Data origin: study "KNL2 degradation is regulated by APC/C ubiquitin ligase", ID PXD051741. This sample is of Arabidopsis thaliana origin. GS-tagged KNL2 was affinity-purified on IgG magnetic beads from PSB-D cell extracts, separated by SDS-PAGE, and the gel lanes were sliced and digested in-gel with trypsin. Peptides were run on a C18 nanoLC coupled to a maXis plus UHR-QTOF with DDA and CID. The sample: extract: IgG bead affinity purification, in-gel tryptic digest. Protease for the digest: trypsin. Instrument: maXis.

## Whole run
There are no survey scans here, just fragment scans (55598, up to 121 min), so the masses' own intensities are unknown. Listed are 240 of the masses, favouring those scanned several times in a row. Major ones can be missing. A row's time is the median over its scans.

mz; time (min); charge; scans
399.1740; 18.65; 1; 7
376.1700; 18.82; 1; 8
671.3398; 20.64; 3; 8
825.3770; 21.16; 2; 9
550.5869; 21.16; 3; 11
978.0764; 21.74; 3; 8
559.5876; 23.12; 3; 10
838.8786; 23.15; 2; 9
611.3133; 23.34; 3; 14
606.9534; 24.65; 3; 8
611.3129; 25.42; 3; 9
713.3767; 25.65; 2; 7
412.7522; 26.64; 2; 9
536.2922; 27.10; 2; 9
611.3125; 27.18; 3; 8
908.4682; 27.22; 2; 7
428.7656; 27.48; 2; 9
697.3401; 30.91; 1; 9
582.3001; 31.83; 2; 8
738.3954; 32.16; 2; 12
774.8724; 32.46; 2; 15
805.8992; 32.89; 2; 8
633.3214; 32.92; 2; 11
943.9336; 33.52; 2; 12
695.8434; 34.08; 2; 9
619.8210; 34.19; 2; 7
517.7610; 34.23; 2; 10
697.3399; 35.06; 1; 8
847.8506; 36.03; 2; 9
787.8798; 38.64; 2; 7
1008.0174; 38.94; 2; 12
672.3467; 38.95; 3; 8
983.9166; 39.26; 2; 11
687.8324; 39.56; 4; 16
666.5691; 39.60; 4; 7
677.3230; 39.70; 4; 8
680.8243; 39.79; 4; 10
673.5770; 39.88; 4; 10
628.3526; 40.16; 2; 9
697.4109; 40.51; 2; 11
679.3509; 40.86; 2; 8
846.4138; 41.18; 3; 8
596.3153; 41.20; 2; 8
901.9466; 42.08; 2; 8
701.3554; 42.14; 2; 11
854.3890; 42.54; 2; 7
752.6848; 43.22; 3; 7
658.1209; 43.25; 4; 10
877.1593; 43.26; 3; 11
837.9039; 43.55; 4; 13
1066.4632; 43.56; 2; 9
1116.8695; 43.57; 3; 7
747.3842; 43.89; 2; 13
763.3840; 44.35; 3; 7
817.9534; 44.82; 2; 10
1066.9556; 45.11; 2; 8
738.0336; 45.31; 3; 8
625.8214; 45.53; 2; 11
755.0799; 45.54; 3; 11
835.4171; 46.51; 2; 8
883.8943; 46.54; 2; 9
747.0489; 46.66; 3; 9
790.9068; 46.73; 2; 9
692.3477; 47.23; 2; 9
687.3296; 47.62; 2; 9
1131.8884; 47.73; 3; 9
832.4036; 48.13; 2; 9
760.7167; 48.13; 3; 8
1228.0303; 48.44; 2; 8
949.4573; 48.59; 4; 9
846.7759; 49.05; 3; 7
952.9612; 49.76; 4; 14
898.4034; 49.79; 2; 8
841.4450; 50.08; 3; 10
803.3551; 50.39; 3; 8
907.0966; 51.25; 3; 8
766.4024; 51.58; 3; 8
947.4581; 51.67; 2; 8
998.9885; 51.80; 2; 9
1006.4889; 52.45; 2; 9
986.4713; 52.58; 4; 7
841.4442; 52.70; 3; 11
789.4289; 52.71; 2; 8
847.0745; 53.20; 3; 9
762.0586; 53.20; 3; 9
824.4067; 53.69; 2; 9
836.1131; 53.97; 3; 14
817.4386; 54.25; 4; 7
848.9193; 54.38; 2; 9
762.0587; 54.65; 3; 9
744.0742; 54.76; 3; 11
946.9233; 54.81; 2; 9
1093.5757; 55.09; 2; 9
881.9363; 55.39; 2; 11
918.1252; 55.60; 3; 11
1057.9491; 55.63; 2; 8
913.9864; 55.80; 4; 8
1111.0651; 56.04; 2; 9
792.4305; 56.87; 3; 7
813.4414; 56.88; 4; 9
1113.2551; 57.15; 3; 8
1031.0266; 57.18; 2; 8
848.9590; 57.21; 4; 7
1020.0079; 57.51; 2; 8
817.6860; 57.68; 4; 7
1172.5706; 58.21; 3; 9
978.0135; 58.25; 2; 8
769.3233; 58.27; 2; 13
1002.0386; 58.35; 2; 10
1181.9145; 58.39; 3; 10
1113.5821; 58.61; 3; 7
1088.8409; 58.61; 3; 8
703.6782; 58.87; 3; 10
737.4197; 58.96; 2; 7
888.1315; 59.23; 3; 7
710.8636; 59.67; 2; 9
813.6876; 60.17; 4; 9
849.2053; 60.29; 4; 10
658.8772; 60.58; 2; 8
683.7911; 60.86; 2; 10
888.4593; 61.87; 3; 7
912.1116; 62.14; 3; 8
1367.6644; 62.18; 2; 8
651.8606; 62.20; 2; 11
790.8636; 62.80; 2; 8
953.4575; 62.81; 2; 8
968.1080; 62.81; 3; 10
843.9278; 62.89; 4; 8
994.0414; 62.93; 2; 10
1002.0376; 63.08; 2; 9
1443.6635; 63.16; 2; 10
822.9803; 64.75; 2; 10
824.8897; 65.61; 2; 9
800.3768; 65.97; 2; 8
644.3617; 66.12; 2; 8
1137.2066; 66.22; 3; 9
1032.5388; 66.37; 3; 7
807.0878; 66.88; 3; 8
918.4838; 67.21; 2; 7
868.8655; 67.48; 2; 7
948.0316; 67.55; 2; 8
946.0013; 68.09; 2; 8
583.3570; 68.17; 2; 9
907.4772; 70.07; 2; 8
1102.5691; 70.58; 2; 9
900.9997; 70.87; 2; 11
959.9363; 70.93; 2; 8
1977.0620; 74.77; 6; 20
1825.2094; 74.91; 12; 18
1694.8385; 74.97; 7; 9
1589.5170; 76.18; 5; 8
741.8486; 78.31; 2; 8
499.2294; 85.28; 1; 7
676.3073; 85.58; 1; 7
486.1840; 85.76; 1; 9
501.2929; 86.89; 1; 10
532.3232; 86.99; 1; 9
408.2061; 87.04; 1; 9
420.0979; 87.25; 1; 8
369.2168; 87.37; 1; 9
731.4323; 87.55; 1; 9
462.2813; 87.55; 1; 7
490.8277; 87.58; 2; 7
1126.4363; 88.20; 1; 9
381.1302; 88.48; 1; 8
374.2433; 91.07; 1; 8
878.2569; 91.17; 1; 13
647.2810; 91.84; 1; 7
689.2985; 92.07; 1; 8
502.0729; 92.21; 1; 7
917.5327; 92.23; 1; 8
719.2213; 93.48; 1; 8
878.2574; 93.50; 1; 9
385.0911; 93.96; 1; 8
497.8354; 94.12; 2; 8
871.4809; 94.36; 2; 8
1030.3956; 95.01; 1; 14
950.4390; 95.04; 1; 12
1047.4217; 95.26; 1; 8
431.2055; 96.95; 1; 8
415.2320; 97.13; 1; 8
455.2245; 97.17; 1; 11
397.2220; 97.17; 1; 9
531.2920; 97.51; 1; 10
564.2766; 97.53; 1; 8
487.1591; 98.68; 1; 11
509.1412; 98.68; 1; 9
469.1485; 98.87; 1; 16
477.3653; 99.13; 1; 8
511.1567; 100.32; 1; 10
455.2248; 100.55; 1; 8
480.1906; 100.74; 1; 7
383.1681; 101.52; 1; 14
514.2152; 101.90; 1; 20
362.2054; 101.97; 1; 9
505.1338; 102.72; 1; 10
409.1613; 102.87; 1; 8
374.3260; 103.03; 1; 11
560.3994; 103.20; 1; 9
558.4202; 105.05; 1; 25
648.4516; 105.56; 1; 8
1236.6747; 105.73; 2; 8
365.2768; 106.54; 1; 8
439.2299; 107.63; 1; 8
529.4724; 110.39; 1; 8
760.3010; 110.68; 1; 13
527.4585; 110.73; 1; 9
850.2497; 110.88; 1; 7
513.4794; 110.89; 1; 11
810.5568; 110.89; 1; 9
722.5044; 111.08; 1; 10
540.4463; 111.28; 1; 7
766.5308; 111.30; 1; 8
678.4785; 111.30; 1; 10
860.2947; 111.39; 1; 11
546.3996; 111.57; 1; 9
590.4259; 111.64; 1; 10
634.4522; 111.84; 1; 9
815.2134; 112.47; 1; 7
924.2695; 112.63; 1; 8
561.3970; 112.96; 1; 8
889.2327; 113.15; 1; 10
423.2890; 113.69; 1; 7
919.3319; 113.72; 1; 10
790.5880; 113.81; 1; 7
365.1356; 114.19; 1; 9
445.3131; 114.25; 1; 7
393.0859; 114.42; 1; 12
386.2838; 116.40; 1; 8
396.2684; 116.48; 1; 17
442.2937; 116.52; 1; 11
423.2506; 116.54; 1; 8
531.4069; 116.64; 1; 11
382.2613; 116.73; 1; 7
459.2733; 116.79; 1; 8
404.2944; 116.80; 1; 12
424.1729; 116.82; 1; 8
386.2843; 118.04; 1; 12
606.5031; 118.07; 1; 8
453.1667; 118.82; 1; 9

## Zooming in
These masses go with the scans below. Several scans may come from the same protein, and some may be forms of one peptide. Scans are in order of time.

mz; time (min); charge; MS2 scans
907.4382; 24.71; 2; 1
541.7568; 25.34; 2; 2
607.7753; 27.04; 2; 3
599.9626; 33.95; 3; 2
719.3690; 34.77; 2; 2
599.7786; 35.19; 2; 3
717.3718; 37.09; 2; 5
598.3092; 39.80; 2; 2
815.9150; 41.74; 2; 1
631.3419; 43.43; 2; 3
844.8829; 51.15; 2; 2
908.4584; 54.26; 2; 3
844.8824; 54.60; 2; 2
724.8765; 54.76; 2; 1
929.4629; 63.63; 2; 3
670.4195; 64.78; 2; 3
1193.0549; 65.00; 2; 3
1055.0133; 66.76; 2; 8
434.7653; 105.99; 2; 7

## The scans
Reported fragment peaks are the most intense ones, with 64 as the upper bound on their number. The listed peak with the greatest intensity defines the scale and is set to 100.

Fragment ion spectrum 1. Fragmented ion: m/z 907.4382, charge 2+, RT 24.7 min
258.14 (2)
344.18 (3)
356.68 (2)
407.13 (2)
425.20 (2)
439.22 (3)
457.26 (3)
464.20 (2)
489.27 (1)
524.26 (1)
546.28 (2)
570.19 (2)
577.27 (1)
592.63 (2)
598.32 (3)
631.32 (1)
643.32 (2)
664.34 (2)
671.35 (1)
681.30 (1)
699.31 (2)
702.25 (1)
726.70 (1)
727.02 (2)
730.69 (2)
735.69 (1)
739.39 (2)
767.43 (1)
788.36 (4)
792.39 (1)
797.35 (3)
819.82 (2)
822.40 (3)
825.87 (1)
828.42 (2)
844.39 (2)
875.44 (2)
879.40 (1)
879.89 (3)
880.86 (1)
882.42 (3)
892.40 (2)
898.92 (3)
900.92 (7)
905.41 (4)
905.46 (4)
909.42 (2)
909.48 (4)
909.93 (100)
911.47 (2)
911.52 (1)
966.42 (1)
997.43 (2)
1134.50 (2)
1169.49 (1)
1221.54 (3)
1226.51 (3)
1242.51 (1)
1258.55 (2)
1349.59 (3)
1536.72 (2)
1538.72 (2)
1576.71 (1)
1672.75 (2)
Assigned peaks: y(6) (699.31) | y(11) (1258.55) | y(14) 2+ +LLV (792.39) | b(3) +TEL (344.18) | b(4) +L (457.26) | b(14) (1538.72) | y(2)-H2O (258.14) | y(6)-H2O (681.30) | y(9)-NH3 (966.42) | b(15)-NH3 2+ (825.87) | precursor-CH4SO 2+ (875.44) | precursor-NH3 2+ (898.92)
Candidate: TELLVQM[+15.9949]QGVGHNDEK - fairly high
Protein: Protein SUPPRESSOR OF K(+) TRANSPORT GROWTH DEFECT 1 (SKD1, Q9ZNT0)

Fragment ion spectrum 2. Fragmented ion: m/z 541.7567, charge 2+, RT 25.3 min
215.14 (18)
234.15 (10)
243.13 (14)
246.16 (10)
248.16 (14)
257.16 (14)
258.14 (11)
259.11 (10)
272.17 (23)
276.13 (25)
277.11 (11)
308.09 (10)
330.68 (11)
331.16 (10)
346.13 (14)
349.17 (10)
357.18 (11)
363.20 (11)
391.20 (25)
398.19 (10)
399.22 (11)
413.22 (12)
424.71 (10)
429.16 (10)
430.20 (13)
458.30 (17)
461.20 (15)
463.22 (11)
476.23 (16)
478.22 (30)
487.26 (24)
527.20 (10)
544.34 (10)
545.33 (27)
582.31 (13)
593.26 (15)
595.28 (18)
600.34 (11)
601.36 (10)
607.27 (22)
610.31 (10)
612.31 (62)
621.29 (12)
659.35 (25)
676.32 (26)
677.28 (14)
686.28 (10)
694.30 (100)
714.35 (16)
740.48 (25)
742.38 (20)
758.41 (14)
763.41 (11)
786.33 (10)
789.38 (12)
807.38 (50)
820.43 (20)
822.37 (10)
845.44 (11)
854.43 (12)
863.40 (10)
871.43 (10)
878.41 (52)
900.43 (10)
Assigned peaks: y(3) +SER (391.20) | y(4) +S (478.22) | y(5) +E (607.27) | y(6) +S (694.30) | y(7) +I (807.38) | y(8) +A (878.41) | b(3) +GFA (276.13) | y(4)-NH3 (461.20) | y(6)-NH3 (677.28) | y(7)-H2O (789.38)
Candidate: GFAISESSER - high
Protein: DEAD-box ATP-dependent RNA helicase 53, mitochondrial (RH53, Q9LUW5)

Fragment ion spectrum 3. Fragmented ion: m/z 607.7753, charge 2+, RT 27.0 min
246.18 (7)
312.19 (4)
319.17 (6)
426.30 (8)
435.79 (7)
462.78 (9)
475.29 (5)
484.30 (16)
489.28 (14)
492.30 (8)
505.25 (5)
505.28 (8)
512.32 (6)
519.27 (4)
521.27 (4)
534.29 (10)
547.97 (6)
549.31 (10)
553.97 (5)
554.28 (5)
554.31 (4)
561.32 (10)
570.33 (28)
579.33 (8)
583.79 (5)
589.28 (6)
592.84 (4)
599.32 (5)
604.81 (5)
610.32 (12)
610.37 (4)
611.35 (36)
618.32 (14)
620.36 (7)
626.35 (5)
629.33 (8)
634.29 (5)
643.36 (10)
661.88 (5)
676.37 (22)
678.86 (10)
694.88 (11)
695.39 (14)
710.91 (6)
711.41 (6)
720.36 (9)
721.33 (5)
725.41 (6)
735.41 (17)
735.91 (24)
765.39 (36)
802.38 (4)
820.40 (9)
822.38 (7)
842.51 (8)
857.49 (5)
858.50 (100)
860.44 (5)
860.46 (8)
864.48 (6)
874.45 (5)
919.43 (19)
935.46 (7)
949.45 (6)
Assigned peaks: y(3) +GSR (319.17) | y(5) +GI (489.28) | y(6) +E (618.32) | y(7) +F (765.39) | y(9)-CH4SO (935.46)
Candidate: GSASM[+15.9949]FEGIGSR - fairly high
Protein: DEAD-box ATP-dependent RNA helicase 53, mitochondrial (RH53, Q9LUW5)

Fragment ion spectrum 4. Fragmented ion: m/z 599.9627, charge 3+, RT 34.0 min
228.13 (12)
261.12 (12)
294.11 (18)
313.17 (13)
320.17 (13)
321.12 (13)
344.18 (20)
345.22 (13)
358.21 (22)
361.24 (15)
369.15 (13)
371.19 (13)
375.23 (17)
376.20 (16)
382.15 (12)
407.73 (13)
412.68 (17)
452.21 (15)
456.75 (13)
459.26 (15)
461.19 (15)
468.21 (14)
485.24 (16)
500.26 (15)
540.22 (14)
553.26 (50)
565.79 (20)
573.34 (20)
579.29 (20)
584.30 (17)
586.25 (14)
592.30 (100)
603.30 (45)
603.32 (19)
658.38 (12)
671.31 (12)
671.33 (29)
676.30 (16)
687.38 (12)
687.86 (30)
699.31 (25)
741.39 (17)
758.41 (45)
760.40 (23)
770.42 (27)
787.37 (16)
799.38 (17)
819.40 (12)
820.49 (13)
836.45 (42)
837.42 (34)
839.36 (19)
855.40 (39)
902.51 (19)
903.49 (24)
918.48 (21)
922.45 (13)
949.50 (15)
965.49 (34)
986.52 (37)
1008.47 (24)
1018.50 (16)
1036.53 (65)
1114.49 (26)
Assigned peaks: y(6) (699.31) | y(8) +GV (855.40) | y(10) +MQ (1114.49) | y(12) 2+ +VQ (671.31) | b(3) +TEL (344.18)
Candidate: TELLVQMQGVGHNDEK - fairly high
Protein: Protein SUPPRESSOR OF K(+) TRANSPORT GROWTH DEFECT 1 (SKD1, Q9ZNT0)

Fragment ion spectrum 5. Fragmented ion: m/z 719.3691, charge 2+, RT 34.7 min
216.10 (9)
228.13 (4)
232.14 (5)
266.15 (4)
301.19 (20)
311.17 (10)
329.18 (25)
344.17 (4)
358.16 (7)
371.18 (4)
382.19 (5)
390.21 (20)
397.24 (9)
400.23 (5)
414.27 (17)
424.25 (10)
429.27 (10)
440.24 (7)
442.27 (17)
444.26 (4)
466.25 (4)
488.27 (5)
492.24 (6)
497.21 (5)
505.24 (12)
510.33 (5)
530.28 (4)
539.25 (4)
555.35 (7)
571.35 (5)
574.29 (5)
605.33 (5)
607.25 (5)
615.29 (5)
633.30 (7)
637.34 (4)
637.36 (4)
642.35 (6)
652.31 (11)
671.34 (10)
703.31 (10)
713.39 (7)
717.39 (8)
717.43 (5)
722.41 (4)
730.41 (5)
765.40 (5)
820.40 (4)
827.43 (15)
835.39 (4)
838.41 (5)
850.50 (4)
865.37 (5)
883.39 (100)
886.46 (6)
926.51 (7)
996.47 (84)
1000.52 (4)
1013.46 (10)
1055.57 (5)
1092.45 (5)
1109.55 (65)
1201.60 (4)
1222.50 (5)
Assigned peaks: y(3) +QSR (390.21) | y(4) +D (505.24) | y(5) +Q (633.30) | y(7) +YS (883.39) | y(8) +I (996.47) | y(9) +L (1109.55) | b(3) +GSA (216.10) | b(4) +I (329.18) | b(5) +L (442.27) | b(6) +I (555.35) | y(5)-H2O (615.29) | b(4)-H2O (311.17) | b(5)-H2O (424.25) | a(4) (301.19) | a(5) (414.27)
Candidate: GSAILIYSQDQSR - high
Protein: DEAD-box ATP-dependent RNA helicase 53, mitochondrial (RH53, Q9LUW5)

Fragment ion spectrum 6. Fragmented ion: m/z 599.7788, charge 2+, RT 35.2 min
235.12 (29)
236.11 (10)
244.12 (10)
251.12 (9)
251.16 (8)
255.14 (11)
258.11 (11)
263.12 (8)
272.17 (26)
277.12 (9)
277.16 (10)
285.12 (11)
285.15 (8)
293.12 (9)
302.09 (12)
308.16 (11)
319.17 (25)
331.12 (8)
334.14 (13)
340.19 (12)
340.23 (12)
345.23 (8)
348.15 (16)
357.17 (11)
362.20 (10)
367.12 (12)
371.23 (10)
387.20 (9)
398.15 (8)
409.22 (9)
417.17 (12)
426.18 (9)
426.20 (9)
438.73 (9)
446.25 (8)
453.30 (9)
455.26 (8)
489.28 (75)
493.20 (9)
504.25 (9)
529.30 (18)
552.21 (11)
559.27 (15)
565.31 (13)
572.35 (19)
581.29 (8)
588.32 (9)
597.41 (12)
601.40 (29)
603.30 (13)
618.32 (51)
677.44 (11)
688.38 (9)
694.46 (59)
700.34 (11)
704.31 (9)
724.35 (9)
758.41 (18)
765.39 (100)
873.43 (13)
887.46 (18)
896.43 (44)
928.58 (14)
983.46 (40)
Against scan 3, this peptide measures about 15.99 Da lighter. Recurring here: that scan's y(3), y(5), y(6) and y(7).
Assigned peaks: y(3) +GSR (319.17) | y(5) +GI (489.28) | y(6) +E (618.32) | y(7) +F (765.39) | y(8) +M (896.43) | y(9) +S (983.46) | b(4)-H2O (285.12) | int(FEG) (334.14)
Candidate: GSASMFEGIGSR - high
Protein: DEAD-box ATP-dependent RNA helicase 53, mitochondrial (RH53, Q9LUW5)

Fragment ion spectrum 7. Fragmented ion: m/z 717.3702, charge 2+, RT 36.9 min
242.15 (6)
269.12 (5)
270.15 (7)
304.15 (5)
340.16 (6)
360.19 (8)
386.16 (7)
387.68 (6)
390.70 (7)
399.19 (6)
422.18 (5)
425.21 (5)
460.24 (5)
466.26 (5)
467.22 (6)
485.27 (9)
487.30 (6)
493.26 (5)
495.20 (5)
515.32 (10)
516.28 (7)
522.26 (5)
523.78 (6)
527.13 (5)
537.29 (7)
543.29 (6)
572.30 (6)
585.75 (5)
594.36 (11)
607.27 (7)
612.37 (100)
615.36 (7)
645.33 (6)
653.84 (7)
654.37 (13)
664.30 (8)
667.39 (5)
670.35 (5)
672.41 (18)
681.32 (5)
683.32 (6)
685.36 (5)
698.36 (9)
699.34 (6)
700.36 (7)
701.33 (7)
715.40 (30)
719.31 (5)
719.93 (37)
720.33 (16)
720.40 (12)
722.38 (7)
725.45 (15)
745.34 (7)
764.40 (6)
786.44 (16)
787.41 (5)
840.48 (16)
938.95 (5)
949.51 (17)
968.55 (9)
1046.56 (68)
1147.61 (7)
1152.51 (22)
Assigned peaks: y(4) (487.30) | y(6) +LD (715.40) | y(7) +A (786.44) | y(8) +Y (949.51) | y(9) +P (1046.56) | y(9) 2+ (523.78) | y(10) +T (1147.61) | b(3)-H2O (269.12) | b(5)-H2O (467.22) | b(7)-H2O (701.33)
Candidate: ATNTPYALDQAIR - high
Protein: Protein SUPPRESSOR OF K(+) TRANSPORT GROWTH DEFECT 1 (SKD1, Q9ZNT0)

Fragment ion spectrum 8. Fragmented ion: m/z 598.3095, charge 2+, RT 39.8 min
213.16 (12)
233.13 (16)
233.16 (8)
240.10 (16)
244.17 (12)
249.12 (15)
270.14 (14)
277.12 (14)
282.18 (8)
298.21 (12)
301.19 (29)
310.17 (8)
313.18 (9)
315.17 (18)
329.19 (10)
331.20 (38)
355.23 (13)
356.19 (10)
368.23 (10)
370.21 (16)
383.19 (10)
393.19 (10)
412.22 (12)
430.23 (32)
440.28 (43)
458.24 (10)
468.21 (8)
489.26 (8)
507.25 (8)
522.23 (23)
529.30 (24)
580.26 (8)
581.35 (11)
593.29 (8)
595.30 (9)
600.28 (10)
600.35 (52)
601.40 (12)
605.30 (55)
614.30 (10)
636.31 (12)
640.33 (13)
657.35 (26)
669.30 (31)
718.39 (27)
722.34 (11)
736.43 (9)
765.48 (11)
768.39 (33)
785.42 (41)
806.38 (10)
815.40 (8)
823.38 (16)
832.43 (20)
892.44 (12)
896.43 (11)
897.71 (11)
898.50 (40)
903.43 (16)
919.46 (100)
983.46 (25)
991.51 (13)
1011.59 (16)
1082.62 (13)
Assigned peaks: y(3) +M[+15.9949]AR (393.19) | y(4) +E (522.23) | y(5) +F (669.30) | y(7) +NL (896.43) | y(8) +S (983.46) | b(2) +LV (213.16) | y(3)-CH4SO (329.19) | y(4)-CH4SO (458.24) | y(5)-CH4SO (605.30) | y(6)-CH4SO (718.39) | y(7)-CH4SO (832.43) | y(8)-CH4SO (919.46) | b(3)-H2O (282.18) | b(6)-NH3 (657.35) | b(7)-H2O (785.42)
Candidate: LVSNLFEM[+15.9949]AR - high
Protein: Protein SUPPRESSOR OF K(+) TRANSPORT GROWTH DEFECT 1 (SKD1, Q9ZNT0)

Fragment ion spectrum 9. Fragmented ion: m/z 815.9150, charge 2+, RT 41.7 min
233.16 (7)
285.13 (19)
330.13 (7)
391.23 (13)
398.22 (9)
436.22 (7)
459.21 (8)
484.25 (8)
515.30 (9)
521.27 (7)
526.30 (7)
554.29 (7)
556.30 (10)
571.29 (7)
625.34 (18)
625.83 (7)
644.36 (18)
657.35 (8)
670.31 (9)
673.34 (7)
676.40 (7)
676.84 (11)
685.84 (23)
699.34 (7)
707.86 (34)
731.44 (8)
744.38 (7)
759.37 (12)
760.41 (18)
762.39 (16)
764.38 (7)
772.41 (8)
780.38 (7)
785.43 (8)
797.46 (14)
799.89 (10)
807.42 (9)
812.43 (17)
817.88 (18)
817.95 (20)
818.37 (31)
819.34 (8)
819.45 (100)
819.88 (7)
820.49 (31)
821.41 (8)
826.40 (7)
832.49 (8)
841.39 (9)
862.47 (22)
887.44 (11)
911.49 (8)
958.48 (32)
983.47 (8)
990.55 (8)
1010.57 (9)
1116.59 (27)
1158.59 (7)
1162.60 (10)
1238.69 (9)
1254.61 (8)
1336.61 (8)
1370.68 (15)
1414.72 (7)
Assigned peaks: y(6) (644.36) | y(8) +NE (887.44) | y(9) +A (958.48) | y(11) +TV (1158.59) | y(13) +PD (1370.68) | y(13) 2+ (685.84) | y(14) 2+ +F (759.37) | b(6) (673.34) | b(7) +A (744.38) | y(11)-NH3 2+ (571.29) | y(13)-H2O 2+ (676.84) | b(8)-NH3 (841.39) | a(2) (233.16)
Candidate: IFPDTVANEPLEASK - fairly high
Protein: Uncharacterized protein AT4g12540 (At4g12540, Q9SU31)

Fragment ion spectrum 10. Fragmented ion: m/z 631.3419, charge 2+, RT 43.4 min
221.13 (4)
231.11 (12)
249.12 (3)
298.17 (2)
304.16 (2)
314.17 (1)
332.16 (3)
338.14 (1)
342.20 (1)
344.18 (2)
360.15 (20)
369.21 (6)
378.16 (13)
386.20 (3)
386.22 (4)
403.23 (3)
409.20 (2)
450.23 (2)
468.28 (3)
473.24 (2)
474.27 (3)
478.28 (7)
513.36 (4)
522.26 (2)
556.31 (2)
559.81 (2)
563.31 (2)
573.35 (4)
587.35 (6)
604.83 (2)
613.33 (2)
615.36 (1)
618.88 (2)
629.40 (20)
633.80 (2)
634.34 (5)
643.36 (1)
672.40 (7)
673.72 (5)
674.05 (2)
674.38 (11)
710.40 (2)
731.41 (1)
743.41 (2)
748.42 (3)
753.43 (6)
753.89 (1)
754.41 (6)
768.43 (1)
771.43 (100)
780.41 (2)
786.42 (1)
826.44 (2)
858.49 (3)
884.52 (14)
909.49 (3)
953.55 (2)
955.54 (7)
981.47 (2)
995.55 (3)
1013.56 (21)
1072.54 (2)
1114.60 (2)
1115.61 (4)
Assigned peaks: y(2) +ER (304.16) | y(3) +V (403.23) | y(4) +A (474.27) | y(5) +I (587.35) | y(6) +S (674.38) | y(7) +P (771.43) | y(7) 2+ (386.22) | y(8) +L (884.52) | y(9) +E (1013.56) | y(10) +T (1114.60) | b(2) +FT (249.12) | b(3) +E (378.16) | y(3)-NH3 (386.20) | y(7)-H2O (753.43) | y(7)-NH3 (754.41) | y(9)-H2O (995.55) | b(2)-H2O (231.11) | b(3)-H2O (360.15) | b(4)-H2O (473.24) | a(2) (221.13) | int(LPS) (298.17) | int(TEL) (344.18) | int(PSIA) (369.21) | int(PSIAV) (468.28)
Candidate: FTELPSIAVER - high
Protein: DEAD-box ATP-dependent RNA helicase 53, mitochondrial (RH53, Q9LUW5)

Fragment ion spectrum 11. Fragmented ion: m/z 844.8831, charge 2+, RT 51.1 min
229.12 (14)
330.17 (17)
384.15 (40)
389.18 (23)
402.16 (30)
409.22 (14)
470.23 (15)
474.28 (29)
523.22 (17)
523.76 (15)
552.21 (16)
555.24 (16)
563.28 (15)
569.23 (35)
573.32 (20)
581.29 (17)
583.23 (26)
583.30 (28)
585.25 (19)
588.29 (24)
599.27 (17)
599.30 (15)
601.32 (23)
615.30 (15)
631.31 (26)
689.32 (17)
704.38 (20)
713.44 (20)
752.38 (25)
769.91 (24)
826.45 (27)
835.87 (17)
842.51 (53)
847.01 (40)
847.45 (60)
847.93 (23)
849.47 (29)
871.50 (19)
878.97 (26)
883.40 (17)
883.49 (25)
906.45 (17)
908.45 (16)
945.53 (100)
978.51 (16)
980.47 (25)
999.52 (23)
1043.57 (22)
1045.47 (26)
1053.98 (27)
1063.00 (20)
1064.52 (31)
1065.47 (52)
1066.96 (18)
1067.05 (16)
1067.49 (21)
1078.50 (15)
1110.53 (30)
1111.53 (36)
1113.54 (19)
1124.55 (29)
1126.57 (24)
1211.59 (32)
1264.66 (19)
Assigned peaks: y(3) +WIR (474.28) | y(7) (906.45) | y(9) +SA (1064.52) | y(10) +F (1211.59) | y(9)-H2O 2+ (523.76) | precursor-H2O 2+ (835.87)
Candidate: QSMMFSATM[+15.9949]PSWIR - fairly high
Protein: DEAD-box ATP-dependent RNA helicase 53, mitochondrial (RH53, Q9LUW5) (or a close relative)

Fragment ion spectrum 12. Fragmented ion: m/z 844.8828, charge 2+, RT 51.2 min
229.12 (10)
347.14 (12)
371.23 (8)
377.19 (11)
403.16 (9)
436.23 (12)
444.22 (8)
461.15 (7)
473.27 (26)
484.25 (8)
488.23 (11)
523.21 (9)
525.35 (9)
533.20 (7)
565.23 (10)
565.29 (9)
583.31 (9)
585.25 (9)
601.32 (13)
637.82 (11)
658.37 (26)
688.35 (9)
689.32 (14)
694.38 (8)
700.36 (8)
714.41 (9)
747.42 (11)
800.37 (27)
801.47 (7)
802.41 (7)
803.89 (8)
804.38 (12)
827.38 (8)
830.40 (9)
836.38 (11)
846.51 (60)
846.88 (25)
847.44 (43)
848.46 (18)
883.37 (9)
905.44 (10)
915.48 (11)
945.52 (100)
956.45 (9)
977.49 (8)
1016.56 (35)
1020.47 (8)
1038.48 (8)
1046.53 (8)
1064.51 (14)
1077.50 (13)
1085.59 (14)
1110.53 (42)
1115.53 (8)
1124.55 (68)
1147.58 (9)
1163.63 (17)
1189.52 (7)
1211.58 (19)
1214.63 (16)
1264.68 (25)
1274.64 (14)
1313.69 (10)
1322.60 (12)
Assigned peaks: y(5) (658.37) | y(8) +ATM[+15.9949] (977.49) | y(9) +S (1064.51) | y(10) +F (1211.58) | b(3) +QSM (347.14) | y(10)-CH4SO (1147.58) | b(4)-NH3 (461.15) | precursor-NH3 2+ (836.38)
Candidate: QSMMFSATM[+15.9949]PSWIR - fairly high
Protein: DEAD-box ATP-dependent RNA helicase 53, mitochondrial (RH53, Q9LUW5) (or a close relative)

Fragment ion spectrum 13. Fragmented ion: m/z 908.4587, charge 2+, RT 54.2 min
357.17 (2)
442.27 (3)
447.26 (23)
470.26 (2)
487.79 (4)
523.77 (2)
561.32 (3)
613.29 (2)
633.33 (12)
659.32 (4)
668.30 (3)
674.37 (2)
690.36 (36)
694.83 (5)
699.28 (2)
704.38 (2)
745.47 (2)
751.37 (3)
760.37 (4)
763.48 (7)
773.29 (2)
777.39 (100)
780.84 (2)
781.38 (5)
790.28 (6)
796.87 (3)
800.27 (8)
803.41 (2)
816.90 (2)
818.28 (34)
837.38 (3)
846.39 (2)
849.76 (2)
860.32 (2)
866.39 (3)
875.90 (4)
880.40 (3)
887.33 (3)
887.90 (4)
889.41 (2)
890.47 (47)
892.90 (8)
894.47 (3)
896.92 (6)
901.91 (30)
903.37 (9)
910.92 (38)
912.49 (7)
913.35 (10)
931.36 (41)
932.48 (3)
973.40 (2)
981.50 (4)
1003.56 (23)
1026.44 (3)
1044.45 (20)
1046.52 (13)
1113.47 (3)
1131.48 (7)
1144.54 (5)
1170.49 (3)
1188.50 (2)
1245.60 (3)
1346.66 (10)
Assigned peaks: y(6) (668.30) | y(7) +I (781.38) | y(8) +I (894.47) | y(9) +S (981.50) | y(10) +Y (1144.54) | y(11) +T (1245.60) | y(12) +T (1346.66) | b(4) (357.17) | b(5) +I (470.26) | a(5) (442.27)
Candidate: LADGITTYSIIADSYGR - fairly high
Protein: DEAD-box ATP-dependent RNA helicase 53, mitochondrial (RH53, Q9LUW5)

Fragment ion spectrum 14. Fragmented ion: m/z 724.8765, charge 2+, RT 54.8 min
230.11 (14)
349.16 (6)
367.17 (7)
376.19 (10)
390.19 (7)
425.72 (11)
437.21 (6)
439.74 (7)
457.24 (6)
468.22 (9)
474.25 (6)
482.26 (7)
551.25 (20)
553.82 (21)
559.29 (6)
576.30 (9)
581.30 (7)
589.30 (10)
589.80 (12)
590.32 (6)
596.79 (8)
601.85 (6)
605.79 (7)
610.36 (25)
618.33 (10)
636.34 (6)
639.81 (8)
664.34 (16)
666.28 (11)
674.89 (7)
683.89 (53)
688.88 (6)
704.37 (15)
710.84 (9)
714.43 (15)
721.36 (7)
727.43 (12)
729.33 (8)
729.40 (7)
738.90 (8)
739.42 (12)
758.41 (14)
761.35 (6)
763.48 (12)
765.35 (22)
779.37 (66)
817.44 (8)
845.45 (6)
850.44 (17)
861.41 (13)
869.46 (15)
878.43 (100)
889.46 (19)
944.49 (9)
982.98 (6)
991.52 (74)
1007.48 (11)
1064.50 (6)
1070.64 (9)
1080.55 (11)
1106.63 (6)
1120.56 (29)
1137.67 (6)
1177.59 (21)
Assigned peaks: y(6) (765.35) | y(7) +L (878.43) | y(8) +L (991.52) | y(9) +E (1120.56) | y(7)-NH3 (861.41)
Candidate: IQSELLM[+15.9949]TPC[+57.0215]LK - fairly high
Protein: a variant or close relative of Uncharacterized protein AT4g12540 (At4g12540, Q9SU31)

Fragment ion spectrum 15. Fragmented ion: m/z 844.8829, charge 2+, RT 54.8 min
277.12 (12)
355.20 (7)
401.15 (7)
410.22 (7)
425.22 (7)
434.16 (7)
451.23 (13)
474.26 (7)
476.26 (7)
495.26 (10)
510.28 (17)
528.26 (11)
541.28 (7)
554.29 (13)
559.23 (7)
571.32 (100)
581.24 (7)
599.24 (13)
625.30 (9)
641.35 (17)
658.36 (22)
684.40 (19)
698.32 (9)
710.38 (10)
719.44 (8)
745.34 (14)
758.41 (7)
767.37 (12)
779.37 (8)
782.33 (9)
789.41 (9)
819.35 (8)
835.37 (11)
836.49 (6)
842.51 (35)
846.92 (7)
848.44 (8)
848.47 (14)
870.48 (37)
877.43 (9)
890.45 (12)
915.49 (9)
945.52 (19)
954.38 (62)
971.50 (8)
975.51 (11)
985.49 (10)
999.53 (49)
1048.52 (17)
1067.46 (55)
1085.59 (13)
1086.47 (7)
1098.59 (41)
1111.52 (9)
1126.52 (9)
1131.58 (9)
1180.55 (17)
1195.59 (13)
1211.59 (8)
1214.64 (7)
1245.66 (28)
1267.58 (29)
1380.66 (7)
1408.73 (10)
Assigned peaks: y(5) (658.36) | y(6) +M (789.41) | y(7) +T (890.45) | y(9) +SA (1048.52) | y(10) +F (1195.59)
Candidate: QSMM[+15.9949]FSATMPSWIR - medium; or QSM[+15.9949]MFSATMPSWIR - very low
These differ only in where the modification sits.
Protein: DEAD-box ATP-dependent RNA helicase 53, mitochondrial (RH53, Q9LUW5) (or a close relative)

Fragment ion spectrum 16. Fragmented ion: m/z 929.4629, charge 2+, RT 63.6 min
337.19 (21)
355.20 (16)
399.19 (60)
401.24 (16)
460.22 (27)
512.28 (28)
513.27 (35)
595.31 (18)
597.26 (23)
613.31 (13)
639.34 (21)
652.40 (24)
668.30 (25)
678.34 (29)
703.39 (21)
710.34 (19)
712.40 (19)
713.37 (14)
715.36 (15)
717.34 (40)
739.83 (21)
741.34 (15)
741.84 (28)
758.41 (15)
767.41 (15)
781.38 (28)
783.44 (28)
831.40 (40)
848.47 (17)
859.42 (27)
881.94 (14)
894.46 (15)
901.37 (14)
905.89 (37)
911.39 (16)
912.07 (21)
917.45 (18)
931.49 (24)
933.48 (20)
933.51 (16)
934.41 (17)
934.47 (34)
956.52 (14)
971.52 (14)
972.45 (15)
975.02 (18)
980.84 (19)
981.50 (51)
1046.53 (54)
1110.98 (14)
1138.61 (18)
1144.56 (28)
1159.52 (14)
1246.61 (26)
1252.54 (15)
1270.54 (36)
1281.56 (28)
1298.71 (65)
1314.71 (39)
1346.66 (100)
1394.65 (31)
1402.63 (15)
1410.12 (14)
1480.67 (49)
Compared with scan 13, this peptide measures about 42.01 Da heavier. Shared peaks include that scan's y(6), y(7), y(8), y(9), y(10) and y(12). Moved by the same mass: that scan's b(4) to 399.19, b(5) to 512.28.
Assigned peaks: y(5) (597.26) | y(6) +A (668.30) | y(7) +I (781.38) | y(8) +I (894.46) | y(9) +S (981.50) | y(10) +Y (1144.56) | y(12) +TT (1346.66) | b(4) (399.19) | b(5) +I (512.28) | b(6) +T (613.31) | b(6)-H2O (595.31) | b(8)-H2O (859.42)
Candidate: [+42.0106]-LADGITTYSIIADSYGR - fairly high
Protein: DEAD-box ATP-dependent RNA helicase 53, mitochondrial (RH53, Q9LUW5)

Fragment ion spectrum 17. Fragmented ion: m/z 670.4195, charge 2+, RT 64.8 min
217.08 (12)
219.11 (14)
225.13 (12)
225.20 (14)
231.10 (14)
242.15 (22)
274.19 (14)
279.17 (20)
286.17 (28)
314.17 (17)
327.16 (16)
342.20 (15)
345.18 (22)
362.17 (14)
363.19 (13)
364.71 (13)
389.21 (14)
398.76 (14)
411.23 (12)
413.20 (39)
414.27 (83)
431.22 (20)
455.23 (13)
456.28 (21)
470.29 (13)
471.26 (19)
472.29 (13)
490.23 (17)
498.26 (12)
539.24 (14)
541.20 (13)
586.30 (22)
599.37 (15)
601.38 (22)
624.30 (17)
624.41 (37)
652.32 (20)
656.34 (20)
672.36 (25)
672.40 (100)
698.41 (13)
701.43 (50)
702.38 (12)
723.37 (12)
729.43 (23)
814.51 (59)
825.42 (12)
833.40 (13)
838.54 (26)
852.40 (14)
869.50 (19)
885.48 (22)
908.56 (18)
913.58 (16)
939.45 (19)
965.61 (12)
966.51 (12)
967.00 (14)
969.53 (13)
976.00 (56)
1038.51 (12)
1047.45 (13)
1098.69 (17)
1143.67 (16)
Assigned peaks: y(4) (414.27) | y(6) +PL (624.41) | y(8) +LT (838.54) | y(10) +FL (1098.69) | b(2) +QL (242.15) | b(3) +F (389.21) | b(2)-NH3 (225.13) | b(6)-H2O (698.41) | b(8)-H2O (908.56)
Candidate: QLFLLTPLPLGK - fairly high
Protein: Uncharacterized protein AT4g12540 (At4g12540, Q9SU31)

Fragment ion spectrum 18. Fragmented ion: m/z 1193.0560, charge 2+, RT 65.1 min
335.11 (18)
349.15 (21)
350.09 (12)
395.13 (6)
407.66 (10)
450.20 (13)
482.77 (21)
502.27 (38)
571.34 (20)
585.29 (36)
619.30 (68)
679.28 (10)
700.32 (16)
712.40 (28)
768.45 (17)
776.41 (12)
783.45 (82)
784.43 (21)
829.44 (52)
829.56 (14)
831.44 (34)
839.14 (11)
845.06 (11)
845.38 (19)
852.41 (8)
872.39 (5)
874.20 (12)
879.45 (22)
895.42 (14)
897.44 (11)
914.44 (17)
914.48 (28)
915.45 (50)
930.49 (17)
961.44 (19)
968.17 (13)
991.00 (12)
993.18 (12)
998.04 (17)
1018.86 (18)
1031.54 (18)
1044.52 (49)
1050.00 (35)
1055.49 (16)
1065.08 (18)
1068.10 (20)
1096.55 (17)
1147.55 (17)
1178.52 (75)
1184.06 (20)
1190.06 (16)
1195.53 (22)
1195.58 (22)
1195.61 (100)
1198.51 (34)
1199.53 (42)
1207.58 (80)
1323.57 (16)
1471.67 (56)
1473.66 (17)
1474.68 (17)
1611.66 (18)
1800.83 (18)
Assigned peaks: y(5) (619.30) | y(7) +PI (829.44) | y(8) +T (930.49) | y(10) +GG (1044.52) | y(11) +Y (1207.58) | y(13) +C[+47.9847]L (1471.67) | y(16) +DTI (1800.83) | b(6) (585.29) | b(7) +D (700.32) | b(9) +TI (914.44) | b(11) +C[+47.9847]L (1178.52) | b(12)-H2O (1323.57) | precursor-H2O 2+ (1184.06)
Candidate: ESAPSLDTIC[+47.9847]LYGGTPIGQQMR - low
Protein: DEAD-box ATP-dependent RNA helicase 53, mitochondrial (RH53, Q9LUW5) (or a close relative), if the peptide is right

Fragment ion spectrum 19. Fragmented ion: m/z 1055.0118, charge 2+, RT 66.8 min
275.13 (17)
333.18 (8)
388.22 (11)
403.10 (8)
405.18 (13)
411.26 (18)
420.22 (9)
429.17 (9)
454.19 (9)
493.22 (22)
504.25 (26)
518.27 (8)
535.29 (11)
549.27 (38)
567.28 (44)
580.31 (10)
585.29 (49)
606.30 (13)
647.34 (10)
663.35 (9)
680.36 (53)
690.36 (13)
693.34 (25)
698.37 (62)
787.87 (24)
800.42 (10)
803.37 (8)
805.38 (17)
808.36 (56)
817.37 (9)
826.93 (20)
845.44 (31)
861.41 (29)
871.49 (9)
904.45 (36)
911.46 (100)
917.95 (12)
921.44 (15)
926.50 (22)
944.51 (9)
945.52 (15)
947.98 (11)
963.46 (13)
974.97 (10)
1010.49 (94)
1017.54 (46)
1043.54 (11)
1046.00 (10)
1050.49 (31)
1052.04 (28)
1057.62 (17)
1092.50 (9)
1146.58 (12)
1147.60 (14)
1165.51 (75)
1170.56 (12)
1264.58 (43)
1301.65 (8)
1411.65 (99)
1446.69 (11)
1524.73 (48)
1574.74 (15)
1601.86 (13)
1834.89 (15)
Assigned peaks: y(3) +GTR (333.18) | y(4) +C[+57.0215] (493.22) | y(5) +L (606.30) | y(6) +S (693.34) | y(7) +D (808.36) | y(8) +I (921.44) | y(9) +E (1050.49) | y(10) +D (1165.51) | y(11) +V (1264.58) | y(12) +F (1411.65) | y(13) +I (1524.73) | y(16) 2+ +PSI (911.46) | b(6) (585.29) | b(7) +I (698.37) | b(8) +F (845.44) | b(9) +V (944.51) | b(12) +DEI (1301.65) | b(5)-H2O (454.19) | b(6)-H2O (567.28) | b(7)-H2O (680.36) | b(9)-H2O (926.50) | b(11)-H2O (1170.56) | precursor-H2O 2+ (1046.00) | int(PSII) (411.26)
Candidate: ESAPSIIFVDEIDSLC[+57.0215]GTR - high
Protein: Protein SUPPRESSOR OF K(+) TRANSPORT GROWTH DEFECT 1 (SKD1, Q9ZNT0)

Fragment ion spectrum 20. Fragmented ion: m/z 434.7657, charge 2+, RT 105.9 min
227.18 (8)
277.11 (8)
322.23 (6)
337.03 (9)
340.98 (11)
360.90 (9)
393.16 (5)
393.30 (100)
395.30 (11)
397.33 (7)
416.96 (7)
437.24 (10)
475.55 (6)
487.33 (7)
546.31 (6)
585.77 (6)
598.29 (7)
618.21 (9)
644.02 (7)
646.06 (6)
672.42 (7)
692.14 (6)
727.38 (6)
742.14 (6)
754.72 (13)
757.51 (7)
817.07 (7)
Assigned peaks: b(4) (437.24)
Candidate: VTVHIATK - very low
Protein: RNA-dependent RNA polymerase 2 (RDR2, O82504), if the peptide is right

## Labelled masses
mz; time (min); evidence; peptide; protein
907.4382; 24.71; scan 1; TELLVQM[+15.9949]QGVGHNDEK; SKD1
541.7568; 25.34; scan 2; GFAISESSER; RH53
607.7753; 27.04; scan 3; GSASM[+15.9949]FEGIGSR; RH53
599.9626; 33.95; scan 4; TELLVQMQGVGHNDEK; SKD1
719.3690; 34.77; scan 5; GSAILIYSQDQSR; RH53
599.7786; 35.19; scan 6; GSASMFEGIGSR; RH53
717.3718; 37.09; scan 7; ATNTPYALDQAIR; SKD1
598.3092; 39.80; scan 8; LVSNLFEM[+15.9949]AR; SKD1
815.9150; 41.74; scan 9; IFPDTVANEPLEASK; Uncharacterized protein AT4g12540 (Q9SU31)
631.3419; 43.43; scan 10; FTELPSIAVER; RH53
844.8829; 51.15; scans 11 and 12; QSMMFSATM[+15.9949]PSWIR; RH53 (or a close relative)
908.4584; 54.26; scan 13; LADGITTYSIIADSYGR; RH53
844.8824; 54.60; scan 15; QSMM[+15.9949]FSATMPSWIR (site uncertain); RH53 (or a close relative)
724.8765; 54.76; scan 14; IQSELLM[+15.9949]TPC[+57.0215]LK; a variant or close relative of Uncharacterized protein AT4g12540 (Q9SU31)
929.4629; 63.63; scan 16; [+42.0106]-LADGITTYSIIADSYGR; RH53
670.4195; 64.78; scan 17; QLFLLTPLPLGK; Uncharacterized protein AT4g12540 (Q9SU31)
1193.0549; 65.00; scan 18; ESAPSLDTIC[+47.9847]LYGGTPIGQQMR (only a guess); RH53 (or a close relative), if the peptide is right
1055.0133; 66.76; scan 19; ESAPSIIFVDEIDSLC[+57.0215]GTR; SKD1
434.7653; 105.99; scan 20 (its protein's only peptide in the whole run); VTVHIATK (only a guess); RDR2, if the peptide is right (rests on one peptide)

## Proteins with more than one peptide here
- Scans 1, 4, 7, 8 and 19: 4 peptides of Protein SUPPRESSOR OF K(+) TRANSPORT GROWTH DEFECT 1 (SKD1, Q9ZNT0). These scans cover residues 212-240, 254-269 and 275-287 of its 435 residues.
- Scans 2, 3, 5, 6, 10, 11, 12, 13, 15 and 16: 6 peptides of DEAD-box ATP-dependent RNA helicase 53, mitochondrial (RH53, Q9LUW5). These scans cover residues 82-91, 283-296, 319-335, 446-458 and 471-493 of its 616 residues. 1 of the peptides could also come from a close relative. Scan 18 may belong here too.
- Scans 9, 14 and 17: 3 peptides of Uncharacterized protein AT4g12540 (At4g12540, Q9SU31) or of its close relatives.